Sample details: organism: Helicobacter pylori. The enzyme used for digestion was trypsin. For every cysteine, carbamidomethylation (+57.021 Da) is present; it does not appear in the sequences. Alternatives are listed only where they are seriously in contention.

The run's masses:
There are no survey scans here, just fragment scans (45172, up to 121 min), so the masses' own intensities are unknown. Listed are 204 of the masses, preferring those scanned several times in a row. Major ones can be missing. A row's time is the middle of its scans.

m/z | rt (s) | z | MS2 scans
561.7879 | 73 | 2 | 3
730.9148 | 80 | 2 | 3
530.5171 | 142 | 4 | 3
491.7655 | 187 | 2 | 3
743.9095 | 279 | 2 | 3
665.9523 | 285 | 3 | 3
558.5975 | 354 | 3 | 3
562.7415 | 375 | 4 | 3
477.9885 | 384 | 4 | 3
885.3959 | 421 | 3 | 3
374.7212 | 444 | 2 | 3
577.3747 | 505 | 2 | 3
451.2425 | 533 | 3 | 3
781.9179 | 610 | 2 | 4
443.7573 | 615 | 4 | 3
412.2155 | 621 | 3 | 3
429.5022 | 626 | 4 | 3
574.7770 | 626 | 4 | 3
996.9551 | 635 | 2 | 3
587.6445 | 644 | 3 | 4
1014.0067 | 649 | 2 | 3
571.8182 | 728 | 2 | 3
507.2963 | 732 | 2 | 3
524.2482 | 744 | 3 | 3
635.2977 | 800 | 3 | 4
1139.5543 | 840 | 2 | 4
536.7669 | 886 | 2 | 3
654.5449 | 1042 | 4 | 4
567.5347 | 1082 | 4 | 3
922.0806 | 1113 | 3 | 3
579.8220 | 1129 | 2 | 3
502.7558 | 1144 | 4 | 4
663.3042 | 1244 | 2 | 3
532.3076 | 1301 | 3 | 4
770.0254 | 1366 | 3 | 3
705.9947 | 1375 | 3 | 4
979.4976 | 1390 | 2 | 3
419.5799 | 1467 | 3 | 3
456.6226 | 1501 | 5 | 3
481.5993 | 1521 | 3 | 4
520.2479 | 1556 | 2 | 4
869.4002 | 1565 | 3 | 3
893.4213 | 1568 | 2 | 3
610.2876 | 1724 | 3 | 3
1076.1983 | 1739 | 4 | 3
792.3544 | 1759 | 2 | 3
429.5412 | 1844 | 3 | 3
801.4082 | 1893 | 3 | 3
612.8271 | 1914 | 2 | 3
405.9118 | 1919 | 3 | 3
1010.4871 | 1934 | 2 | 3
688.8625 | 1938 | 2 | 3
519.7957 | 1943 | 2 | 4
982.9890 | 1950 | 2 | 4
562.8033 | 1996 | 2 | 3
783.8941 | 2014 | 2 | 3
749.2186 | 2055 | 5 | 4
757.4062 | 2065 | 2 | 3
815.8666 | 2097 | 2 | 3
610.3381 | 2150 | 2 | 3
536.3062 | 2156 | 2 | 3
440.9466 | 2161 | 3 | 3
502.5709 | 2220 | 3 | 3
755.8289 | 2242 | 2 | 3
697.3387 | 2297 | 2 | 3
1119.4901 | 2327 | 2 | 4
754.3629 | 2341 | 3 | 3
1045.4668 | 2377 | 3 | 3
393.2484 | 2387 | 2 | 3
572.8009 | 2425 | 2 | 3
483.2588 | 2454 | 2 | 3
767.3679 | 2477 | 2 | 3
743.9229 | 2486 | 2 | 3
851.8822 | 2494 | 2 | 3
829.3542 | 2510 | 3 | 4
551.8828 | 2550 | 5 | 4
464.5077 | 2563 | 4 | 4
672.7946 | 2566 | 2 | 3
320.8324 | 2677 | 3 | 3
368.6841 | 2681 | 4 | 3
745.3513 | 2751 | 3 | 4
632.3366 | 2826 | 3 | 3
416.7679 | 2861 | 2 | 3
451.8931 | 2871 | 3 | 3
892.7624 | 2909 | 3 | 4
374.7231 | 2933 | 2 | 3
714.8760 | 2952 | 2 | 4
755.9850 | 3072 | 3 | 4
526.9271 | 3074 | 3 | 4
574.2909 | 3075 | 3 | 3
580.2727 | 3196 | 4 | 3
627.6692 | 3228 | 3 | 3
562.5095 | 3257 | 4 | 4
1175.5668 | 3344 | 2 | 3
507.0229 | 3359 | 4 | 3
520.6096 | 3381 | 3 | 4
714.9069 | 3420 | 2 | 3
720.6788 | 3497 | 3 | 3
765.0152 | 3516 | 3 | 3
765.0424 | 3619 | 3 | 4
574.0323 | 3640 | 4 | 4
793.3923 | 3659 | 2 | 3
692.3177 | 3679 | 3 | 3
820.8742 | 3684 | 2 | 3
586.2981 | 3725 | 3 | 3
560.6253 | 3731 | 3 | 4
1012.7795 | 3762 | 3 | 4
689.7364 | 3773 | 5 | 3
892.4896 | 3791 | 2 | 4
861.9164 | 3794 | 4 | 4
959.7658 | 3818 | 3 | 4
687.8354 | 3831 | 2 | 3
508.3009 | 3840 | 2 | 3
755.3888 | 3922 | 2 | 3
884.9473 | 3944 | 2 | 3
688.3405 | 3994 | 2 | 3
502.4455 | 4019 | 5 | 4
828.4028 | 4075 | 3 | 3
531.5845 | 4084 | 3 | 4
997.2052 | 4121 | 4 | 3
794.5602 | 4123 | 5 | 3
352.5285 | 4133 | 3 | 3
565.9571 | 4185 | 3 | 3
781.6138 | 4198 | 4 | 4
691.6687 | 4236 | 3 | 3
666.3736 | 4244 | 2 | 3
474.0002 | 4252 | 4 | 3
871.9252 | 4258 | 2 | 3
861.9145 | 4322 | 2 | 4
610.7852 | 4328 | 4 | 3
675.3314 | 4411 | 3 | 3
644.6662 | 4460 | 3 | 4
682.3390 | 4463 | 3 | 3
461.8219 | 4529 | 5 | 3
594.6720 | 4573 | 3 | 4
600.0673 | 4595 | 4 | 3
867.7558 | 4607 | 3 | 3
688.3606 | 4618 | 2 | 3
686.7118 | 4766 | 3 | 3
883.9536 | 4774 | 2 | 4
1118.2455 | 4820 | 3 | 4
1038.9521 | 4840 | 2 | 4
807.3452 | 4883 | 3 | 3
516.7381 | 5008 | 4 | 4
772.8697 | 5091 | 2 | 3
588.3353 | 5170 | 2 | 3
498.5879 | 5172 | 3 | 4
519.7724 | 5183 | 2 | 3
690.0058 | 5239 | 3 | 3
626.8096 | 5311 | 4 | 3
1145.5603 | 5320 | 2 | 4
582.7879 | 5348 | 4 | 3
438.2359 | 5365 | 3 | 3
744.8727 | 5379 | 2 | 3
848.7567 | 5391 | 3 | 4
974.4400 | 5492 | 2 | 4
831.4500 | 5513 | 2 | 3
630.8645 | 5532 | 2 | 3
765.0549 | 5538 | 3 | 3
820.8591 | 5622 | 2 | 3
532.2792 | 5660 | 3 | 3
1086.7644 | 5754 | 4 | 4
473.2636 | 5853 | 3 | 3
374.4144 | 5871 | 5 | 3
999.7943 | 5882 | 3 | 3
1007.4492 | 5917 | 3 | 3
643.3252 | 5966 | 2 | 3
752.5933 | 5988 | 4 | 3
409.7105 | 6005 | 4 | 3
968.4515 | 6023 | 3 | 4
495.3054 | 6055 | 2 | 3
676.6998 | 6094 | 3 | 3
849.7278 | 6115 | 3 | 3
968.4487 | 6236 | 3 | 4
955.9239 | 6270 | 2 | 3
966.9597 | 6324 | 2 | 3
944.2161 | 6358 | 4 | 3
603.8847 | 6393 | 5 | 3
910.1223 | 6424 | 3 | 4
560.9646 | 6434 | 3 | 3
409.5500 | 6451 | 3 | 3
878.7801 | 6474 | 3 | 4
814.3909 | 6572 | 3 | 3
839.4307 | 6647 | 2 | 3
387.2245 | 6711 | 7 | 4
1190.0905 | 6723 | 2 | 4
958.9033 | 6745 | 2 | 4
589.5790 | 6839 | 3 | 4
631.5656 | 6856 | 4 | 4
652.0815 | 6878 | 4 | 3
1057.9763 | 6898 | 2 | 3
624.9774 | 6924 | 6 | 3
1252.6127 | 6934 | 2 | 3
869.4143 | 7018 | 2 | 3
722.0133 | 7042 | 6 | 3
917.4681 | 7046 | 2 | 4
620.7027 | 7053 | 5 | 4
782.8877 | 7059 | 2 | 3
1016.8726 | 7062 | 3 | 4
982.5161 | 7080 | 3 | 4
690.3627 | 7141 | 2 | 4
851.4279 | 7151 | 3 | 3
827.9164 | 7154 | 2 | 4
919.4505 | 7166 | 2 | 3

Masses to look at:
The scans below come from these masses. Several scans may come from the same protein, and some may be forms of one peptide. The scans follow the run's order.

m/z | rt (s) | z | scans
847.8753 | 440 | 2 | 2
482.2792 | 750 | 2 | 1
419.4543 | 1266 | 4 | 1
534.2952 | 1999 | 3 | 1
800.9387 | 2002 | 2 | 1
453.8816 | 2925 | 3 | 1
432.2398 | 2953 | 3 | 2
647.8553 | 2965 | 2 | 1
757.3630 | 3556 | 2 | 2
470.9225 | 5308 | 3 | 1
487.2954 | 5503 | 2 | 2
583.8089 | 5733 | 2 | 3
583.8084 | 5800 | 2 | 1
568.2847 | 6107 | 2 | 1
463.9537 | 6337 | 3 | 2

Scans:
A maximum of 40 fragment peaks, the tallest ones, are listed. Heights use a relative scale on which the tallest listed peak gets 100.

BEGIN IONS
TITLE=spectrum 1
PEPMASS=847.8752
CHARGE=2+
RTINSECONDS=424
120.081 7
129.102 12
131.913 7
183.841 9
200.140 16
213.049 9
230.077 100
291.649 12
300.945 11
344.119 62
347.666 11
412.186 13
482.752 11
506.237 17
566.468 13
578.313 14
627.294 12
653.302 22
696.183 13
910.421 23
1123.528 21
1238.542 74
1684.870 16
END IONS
Best hit: DNNCNIENKDMLSK
ID confidence: tentative
Protein: ATPase AAA (HPKE_13040, A0A7G1HP49), if the peptide is right
Peak annotations: 230.077 is b2 | 344.119 is b3 | 129.102 is y1-H2O | 213.049 is b2-NH3

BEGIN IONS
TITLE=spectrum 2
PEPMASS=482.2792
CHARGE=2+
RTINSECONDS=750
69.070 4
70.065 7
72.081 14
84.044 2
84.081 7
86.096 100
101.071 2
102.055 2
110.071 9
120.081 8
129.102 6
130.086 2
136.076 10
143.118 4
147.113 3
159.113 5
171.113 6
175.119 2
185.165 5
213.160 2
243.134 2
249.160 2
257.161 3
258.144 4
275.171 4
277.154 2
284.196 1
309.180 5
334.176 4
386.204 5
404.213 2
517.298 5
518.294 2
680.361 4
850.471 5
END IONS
Best hit: IGLYLEQK
ID confidence: confident
Protein: Restriction endonuclease (HG562_01565, A0A0K9MY50)
Peak annotations: 86.096 is immonium L/I | 136.076 is immonium Y | 84.081 is immonium K-NH3 | 171.113 is b2 | 129.102 is y1-H2O | 850.471 is y7 | 517.298 is y4 | 386.204 is y3-H2O | 275.171 is y2 | 258.144 is y2-NH3 | 680.361 is y5 | 334.176 is internal GLY | 143.118 is a2 | 257.161 is y2-H2O | 147.113 is y1 | 249.160 is internal LY-CO | 404.213 is y3 | 243.134 is internal LE | 277.154 is internal LY | 130.086 is y1-NH3 | 84.044 is immonium E-H2O | 102.055 is immonium E | 101.071 is immonium Q | 284.196 is b3

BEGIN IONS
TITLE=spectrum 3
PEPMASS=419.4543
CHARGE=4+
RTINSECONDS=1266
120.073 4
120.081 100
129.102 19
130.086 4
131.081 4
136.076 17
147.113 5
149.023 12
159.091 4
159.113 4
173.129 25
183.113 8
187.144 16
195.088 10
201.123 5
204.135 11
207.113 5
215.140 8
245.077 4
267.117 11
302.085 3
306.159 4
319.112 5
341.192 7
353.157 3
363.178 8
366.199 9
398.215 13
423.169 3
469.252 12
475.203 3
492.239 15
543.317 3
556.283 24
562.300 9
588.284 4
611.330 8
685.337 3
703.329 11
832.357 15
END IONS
Best hit: no reliable match

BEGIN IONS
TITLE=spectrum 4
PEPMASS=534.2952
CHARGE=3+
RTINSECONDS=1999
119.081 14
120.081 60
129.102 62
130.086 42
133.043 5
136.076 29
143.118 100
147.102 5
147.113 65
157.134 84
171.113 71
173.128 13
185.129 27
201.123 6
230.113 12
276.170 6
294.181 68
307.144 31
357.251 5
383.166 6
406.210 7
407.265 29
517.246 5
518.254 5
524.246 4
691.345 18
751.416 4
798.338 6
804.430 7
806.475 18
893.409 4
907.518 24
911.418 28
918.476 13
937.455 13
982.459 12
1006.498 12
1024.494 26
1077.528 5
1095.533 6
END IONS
Best hit: VALSGEHTTNALLFK
ID confidence: confident
Protein: 1,4-dihydroxy-6-naphtoate synthase (mqnD, A0ABD7CAJ2)
Peak annotations: 143.118 is a2 | 157.134 is internal AL-CO | 171.113 is b2 | 294.181 is y2 | 147.113 is y1 | 129.102 is y1-H2O | 120.081 is immonium F | 130.086 is y1-NH3 | 407.265 is y3 | 185.129 is internal AL | 907.518 is y8 | 806.475 is y7 | 173.128 is internal LS-CO | 276.170 is y2-H2O | 201.123 is internal LS

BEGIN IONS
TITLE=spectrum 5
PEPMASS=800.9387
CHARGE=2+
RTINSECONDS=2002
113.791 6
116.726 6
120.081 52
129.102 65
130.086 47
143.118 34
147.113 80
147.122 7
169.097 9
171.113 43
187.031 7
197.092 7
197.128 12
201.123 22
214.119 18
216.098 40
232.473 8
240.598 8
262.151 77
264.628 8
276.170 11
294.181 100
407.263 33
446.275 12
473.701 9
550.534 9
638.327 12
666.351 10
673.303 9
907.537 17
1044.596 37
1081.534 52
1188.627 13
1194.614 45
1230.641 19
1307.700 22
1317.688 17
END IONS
Same neutral mass as scan 4, at another charge and at about the same time. The peaks in common include that scan's b2, y1, y2, y3 and y8.
Best hit: VALSGEHTTNALLFK
ID confidence: confident
Protein: 1,4-dihydroxy-6-naphtoate synthase (mqnD, A0ABD7CAJ2)
Peak annotations: 294.181 is y2 | 147.113 is y1 | 129.102 is y1-H2O | 120.081 is immonium F | 1081.534 is b11 | 130.086 is y1-NH3 | 1194.614 is b12 | 171.113 is b2 | 216.098 is internal TN | 1044.596 is y9 | 143.118 is a2 | 407.263 is y3 | 201.123 is internal LS | 1307.700 is b13 | 1230.641 is y11 | 1317.688 is y12 | 907.537 is y8 | 276.170 is y2-H2O

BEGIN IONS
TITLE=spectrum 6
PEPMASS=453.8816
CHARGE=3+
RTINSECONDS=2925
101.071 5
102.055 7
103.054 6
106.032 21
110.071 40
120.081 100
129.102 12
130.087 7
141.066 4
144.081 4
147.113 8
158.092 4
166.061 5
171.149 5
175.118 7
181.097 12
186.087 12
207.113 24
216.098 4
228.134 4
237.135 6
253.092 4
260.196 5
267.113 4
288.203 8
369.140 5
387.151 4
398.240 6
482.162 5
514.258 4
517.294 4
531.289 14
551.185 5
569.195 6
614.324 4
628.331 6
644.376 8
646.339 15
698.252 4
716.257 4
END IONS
Best hit: HDNDSFLNELR
ID confidence: confident
Protein: Restriction endonuclease (HG562_01565, A0A0K9MY50)
Peak annotations: 120.081 is immonium F | 110.071 is immonium H | 531.289 is y4 | 644.376 is y5 | 288.203 is y2 | 175.118 is y1 | 102.055 is immonium E | 569.195 is b5 | 551.185 is b5-H2O | 482.162 is b4 | 228.134 is internal LN | 716.257 is b6 | 158.092 is y1-NH3 | 253.092 is b2 | 514.258 is y4-NH3 | 698.252 is b6-H2O

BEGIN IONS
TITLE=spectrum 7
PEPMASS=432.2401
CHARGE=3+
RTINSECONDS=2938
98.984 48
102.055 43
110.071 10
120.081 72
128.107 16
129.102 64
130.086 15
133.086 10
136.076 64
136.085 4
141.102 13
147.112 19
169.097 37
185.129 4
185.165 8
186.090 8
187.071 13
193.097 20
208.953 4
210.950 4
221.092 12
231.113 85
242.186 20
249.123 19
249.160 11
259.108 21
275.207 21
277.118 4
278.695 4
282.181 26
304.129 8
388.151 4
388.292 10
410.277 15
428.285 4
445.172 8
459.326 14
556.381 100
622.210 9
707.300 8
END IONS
Best hit: EFEGYIPALKK
ID confidence: confident
Protein: 36 kDa antigen (HP_1488, P94851)
Peak annotations: 556.381 is y5 | 120.081 is immonium F | 129.102 is y1-H2O | 136.076 is immonium Y | 102.055 is a1 | 169.097 is internal PA | 282.181 is internal IPA | 275.207 is y2 | 259.108 is b2-H2O | 193.097 is internal GY-CO | 242.186 is internal LK | 249.123 is a2 | 147.112 is y1 | 130.086 is y1-NH3 | 410.277 is internal PALK | 459.326 is y4 | 141.102 is internal PA-CO | 187.071 is internal EG | 221.092 is internal GY | 388.292 is y3 | 445.172 is b4-H2O | 277.118 is b2 | 388.151 is b3-H2O | 185.129 is internal AL | 278.695 is y5^2

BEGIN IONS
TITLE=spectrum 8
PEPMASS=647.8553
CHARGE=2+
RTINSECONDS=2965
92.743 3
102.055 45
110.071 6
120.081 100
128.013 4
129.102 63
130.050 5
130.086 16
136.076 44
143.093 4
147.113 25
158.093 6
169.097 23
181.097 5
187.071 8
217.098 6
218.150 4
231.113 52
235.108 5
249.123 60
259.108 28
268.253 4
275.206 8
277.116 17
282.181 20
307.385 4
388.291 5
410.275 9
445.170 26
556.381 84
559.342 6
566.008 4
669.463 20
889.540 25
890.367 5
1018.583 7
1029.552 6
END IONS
The same neutral mass as scan 7, at another charge and at about the same time. Recurring here: that scan's b2, y1, y2, y3 and y5.
Best hit: EFEGYIPALKK
ID confidence: confident
Protein: 36 kDa antigen (HP_1488, P94851)
Peak annotations: 120.081 is immonium F | 556.381 is y5 | 129.102 is y1-H2O | 249.123 is a2 | 102.055 is a1 | 136.076 is immonium Y | 259.108 is b2-H2O | 445.170 is b4-H2O | 147.113 is y1 | 889.540 is y8 | 169.097 is internal PA | 282.181 is internal IPA | 669.463 is y6 | 277.116 is b2 | 130.086 is y1-NH3 | 410.275 is internal PALK | 187.071 is internal EG | 275.206 is y2 | 1018.583 is y9 | 388.291 is y3

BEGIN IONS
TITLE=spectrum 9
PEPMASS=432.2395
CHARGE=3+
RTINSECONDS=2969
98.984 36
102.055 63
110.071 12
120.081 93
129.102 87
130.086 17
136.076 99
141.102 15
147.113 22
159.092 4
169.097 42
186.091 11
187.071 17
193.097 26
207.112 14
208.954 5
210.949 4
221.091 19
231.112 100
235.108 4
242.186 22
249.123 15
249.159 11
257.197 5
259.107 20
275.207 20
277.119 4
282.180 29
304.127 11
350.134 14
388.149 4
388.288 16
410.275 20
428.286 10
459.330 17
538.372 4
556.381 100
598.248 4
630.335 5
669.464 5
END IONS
The same neutral mass as scan 8, in a different charge state and at about the same time. Shared peaks include scan 8's b2, y1, y2, y3, y5 and y6.
Best hit: EFEGYIPALKK
ID confidence: confident
Protein: 36 kDa antigen (HP_1488, P94851)
Peak annotations: 556.381 is y5 | 136.076 is immonium Y | 120.081 is immonium F | 129.102 is y1-H2O | 102.055 is a1 | 169.097 is internal PA | 282.180 is internal IPA | 193.097 is internal GY-CO | 242.186 is internal LK | 147.113 is y1 | 275.207 is y2 | 259.107 is b2-H2O | 410.275 is internal PALK | 221.091 is internal GY | 187.071 is internal EG | 130.086 is y1-NH3 | 459.330 is y4 | 388.288 is y3 | 141.102 is internal PA-CO | 249.123 is a2 | 350.134 is internal EGY | 669.464 is y6 | 257.197 is y2-H2O | 388.149 is b3-H2O | 277.119 is b2

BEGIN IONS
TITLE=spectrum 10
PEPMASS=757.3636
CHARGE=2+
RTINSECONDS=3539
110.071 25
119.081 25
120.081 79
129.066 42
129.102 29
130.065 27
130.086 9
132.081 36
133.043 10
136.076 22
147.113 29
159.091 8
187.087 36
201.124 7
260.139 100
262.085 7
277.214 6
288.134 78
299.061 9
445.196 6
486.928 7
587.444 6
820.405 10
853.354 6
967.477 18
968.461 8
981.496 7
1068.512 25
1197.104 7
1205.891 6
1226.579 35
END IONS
Best hit: TWSATFNDTTLEK
ID confidence: fairly confident
Protein: Restriction endonuclease (HG562_01565, A0A0K9MY50)
Peak annotations: 260.139 is a2 | 120.081 is immonium F | 288.134 is b2 | 1226.579 is y11 | 147.113 is y1 | 129.102 is y1-H2O | 1068.512 is y9 | 967.477 is y8 | 820.405 is y7 | 130.086 is y1-NH3 | 159.091 is immonium W

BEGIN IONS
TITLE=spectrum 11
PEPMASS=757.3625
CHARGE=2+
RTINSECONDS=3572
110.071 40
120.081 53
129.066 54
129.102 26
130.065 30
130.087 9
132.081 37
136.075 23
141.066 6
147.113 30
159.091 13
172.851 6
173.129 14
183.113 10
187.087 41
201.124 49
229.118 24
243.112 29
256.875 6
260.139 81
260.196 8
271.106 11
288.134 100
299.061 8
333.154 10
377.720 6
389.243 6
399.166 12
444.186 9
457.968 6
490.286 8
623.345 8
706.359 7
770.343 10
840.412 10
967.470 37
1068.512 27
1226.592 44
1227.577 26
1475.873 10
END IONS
The same precursor as scan 10. The peaks in common include scan 10's b2, y1, y8, y9 and y11.
Best hit: TWSATFNDTTLEK
ID confidence: confident
Protein: Restriction endonuclease (HG562_01565, A0A0K9MY50)
Peak annotations: 288.134 is b2 | 260.139 is a2 | 120.081 is immonium F | 1226.592 is y11 | 967.470 is y8 | 147.113 is y1 | 1068.512 is y9 | 129.102 is y1-H2O | 159.091 is immonium W | 130.087 is y1-NH3 | 490.286 is y4 | 706.359 is y6 | 389.243 is y3

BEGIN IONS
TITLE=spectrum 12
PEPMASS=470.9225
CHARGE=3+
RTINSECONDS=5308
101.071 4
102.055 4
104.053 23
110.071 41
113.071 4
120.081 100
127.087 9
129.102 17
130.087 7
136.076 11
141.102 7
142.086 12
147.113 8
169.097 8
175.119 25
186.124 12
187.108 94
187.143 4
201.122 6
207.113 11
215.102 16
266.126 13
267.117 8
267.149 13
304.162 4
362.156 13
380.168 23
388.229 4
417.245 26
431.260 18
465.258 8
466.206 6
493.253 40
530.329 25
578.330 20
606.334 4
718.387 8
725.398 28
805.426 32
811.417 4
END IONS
Best hit: HQNLLSGMLLER
ID confidence: confident
Protein: 1,4-dihydroxy-6-naphtoate synthase (mqnD, A0ABD7CAJ2)
Peak annotations: 110.071 is immonium H | 493.253 is b4 | 805.426 is y7 | 417.245 is y3 | 530.329 is y4 | 175.119 is y1 | 104.053 is immonium M | 380.168 is b3 | 266.126 is b2 | 362.156 is b3-H2O | 718.387 is y6 | 465.258 is a4 | 304.162 is y2 | 102.055 is immonium E | 101.071 is immonium Q | 606.334 is b5

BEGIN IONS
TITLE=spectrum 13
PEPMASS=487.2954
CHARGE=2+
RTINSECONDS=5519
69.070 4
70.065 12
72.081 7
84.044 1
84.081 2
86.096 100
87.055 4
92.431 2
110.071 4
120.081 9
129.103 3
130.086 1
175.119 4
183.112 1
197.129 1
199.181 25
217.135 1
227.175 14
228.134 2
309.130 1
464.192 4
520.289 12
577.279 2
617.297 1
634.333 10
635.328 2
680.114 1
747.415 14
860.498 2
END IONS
Best hit: ILINPFTR
ID confidence: confident
Protein: Glycosyltransferase family 9 protein (HGK51_02315, A0ABD7CC11)
Peak annotations: 86.096 is immonium L/I | 199.181 is a2 | 227.175 is b2 | 747.415 is y6 | 70.065 is immonium P | 520.289 is y4 | 634.333 is y5 | 120.081 is immonium F | 175.119 is y1 | 87.055 is immonium N | 228.134 is internal IN | 860.498 is y7

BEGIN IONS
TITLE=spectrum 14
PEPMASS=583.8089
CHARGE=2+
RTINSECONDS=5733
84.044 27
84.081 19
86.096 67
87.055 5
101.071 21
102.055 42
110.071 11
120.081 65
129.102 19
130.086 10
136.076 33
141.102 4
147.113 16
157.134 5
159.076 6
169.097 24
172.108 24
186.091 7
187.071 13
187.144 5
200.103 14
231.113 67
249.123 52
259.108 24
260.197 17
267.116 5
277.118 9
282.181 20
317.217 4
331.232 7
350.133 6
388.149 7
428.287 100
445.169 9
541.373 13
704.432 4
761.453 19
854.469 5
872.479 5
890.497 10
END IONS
Against scan 8, this peptide measures about 128.09 Da lighter. Shared peaks include scan 8's b2 and y1. Moved by the same mass: that scan's y3 to 260.197 (y2 here), y5 to 428.287 (y4 here), y6 to 541.373 (y5 here), y8 to 761.453 (y7 here), y9 to 890.497 (y8 here).
Best hit: EFEGYIPALK
ID confidence: confident
Protein: 36 kDa antigen (HP_1488, P94851) (or a close relative)
Peak annotations: 428.287 is y4 | 86.096 is immonium L/I | 120.081 is immonium F | 249.123 is a2 | 102.055 is a1 | 136.076 is immonium Y | 84.044 is immonium E-H2O | 169.097 is internal PA | 259.108 is b2-H2O | 282.181 is internal IPA | 84.081 is immonium K-NH3 | 129.102 is y1-H2O | 761.453 is y7 | 260.197 is y2 | 147.113 is y1 | 541.373 is y5 | 187.071 is internal EG | 890.497 is y8 | 130.086 is y1-NH3 | 445.169 is b4-H2O | 277.118 is b2 | 331.232 is y3 | 388.149 is b3-H2O | 350.133 is internal EGY | 159.076 is internal EG-CO | 872.479 is y8-H2O | 704.432 is y6 | 141.102 is internal PA-CO

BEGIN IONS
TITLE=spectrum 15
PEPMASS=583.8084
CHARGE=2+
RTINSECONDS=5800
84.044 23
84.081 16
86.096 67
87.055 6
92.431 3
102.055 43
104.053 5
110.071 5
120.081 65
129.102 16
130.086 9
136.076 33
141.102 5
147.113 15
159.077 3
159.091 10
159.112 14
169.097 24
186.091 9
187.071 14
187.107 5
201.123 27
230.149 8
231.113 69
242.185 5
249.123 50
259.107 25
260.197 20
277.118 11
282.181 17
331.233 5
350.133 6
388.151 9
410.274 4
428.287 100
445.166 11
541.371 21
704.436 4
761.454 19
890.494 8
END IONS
The same precursor as scan 14. The peaks in common include scan 14's y1, y2, y3, y4, y5, y6, y7 and y8.
Best hit: EFEGYIPALK
ID confidence: confident
Protein: 36 kDa antigen (HP_1488, P94851) (or a close relative)
Peak annotations: 428.287 is y4 | 86.096 is immonium L/I | 120.081 is immonium F | 249.123 is a2 | 102.055 is a1 | 136.076 is immonium Y | 259.107 is b2-H2O | 169.097 is internal PA | 84.044 is immonium E-H2O | 541.371 is y5 | 260.197 is y2 | 761.454 is y7 | 282.181 is internal IPA | 129.102 is y1-H2O | 84.081 is immonium K-NH3 | 147.113 is y1 | 187.071 is internal EG | 277.118 is b2 | 445.166 is b4-H2O | 130.086 is y1-NH3 | 388.151 is b3-H2O | 890.494 is y8 | 350.133 is internal EGY | 331.233 is y3 | 242.185 is y2-H2O | 141.102 is internal PA-CO | 410.274 is y4-H2O | 704.436 is y6 | 159.077 is internal EG-CO

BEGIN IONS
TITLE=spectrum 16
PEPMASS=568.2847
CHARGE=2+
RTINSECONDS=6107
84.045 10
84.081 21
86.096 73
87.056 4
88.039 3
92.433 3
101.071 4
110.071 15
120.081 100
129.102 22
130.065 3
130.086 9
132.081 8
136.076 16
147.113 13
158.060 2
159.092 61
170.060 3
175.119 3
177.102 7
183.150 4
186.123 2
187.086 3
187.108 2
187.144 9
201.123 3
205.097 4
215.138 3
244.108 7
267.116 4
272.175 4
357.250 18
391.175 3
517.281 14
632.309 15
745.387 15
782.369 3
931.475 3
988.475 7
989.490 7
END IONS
Best hit: FGWIDCPIK
ID confidence: confident
Protein: 1,4-dihydroxy-6-naphtoate synthase (mqnD, A0ABD7CAJ2)
Peak annotations: 120.081 is immonium F | 86.096 is immonium L/I | 159.092 is immonium W | 129.102 is y1-H2O | 84.081 is immonium K-NH3 | 357.250 is y3 | 632.309 is y5 | 745.387 is y6 | 517.281 is y4 | 147.113 is y1 | 130.086 is y1-NH3 | 244.108 is internal GW | 177.102 is a2 | 205.097 is b2 | 391.175 is b3 | 187.086 is b2-H2O | 88.039 is immonium D | 931.475 is y7

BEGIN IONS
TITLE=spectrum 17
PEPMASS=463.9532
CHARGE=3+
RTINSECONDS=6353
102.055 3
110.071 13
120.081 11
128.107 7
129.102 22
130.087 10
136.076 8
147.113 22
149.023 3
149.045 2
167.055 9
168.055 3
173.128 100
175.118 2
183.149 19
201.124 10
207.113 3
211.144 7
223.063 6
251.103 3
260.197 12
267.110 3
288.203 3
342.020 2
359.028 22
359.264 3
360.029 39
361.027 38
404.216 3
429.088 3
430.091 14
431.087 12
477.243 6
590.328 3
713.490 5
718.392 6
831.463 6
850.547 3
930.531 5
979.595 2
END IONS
Best hit: SIPLEHLQIVLK
ID confidence: fairly confident
Protein: Glycosyltransferase family 9 protein (HGK51_02315, A0ABD7CC11)
Peak annotations: 173.128 is a2 | 147.113 is y1 | 129.102 is y1-H2O | 110.071 is immonium H | 260.197 is y2 | 130.087 is y1-NH3 | 201.124 is b2 | 718.392 is internal PLEHLQ | 477.243 is internal PLEH | 713.490 is y6 | 590.328 is internal PLEHL | 359.264 is y3 | 102.055 is immonium E | 850.547 is y7 | 979.595 is y8

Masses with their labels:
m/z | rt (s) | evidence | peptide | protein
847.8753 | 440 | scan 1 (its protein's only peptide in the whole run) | DNNCNIENKDMLSK (only a guess) | ATPase AAA (A0A7G1HP49), if the peptide is right (rests on one peptide)
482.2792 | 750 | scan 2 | IGLYLEQK | Restriction endonuclease (A0A0K9MY50)
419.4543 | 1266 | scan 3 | unknown | -
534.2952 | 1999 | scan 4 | VALSGEHTTNALLFK | mqnD
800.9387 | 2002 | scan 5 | VALSGEHTTNALLFK | mqnD
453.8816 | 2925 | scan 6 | HDNDSFLNELR | Restriction endonuclease (A0A0K9MY50)
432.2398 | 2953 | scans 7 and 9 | EFEGYIPALKK | HP_1488
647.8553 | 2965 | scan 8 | EFEGYIPALKK | HP_1488
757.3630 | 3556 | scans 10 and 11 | TWSATFNDTTLEK | Restriction endonuclease (A0A0K9MY50)
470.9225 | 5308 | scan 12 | HQNLLSGMLLER | mqnD
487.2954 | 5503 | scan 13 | ILINPFTR | Glycosyltransferase family 9 protein (A0ABD7CC11)
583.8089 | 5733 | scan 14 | EFEGYIPALK | HP_1488 (or a close relative)
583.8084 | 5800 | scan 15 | EFEGYIPALK | HP_1488 (or a close relative)
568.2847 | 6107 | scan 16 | FGWIDCPIK | mqnD
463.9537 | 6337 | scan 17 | SIPLEHLQIVLK | Glycosyltransferase family 9 protein (A0ABD7CC11)

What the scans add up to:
- Scans 2, 6, 10 and 11: 3 peptides of Restriction endonuclease (HG562_01565, A0A0K9MY50). These scans cover residues 44-54, 96-108 and 141-148 of its 204 residues.
- Scans 4, 5, 12 and 16: 3 peptides of 1,4-dihydroxy-6-naphtoate synthase (mqnD, A0ABD7CAJ2). These scans cover residues 21-29, 100-114 and 209-220 of its 287 residues.
- Scans 7, 8, 9, 14 and 15: 2 peptides of 36 kDa antigen (HP_1488, P94851). These scans cover residues 262-272 of its 329 residues. 1 of the peptides could also come from a close relative.
- Scans 13 and 17: 2 peptides of Glycosyltransferase family 9 protein (HGK51_02315, A0ABD7CC11). These scans cover residues 152-159 and 164-175 of its 282 residues.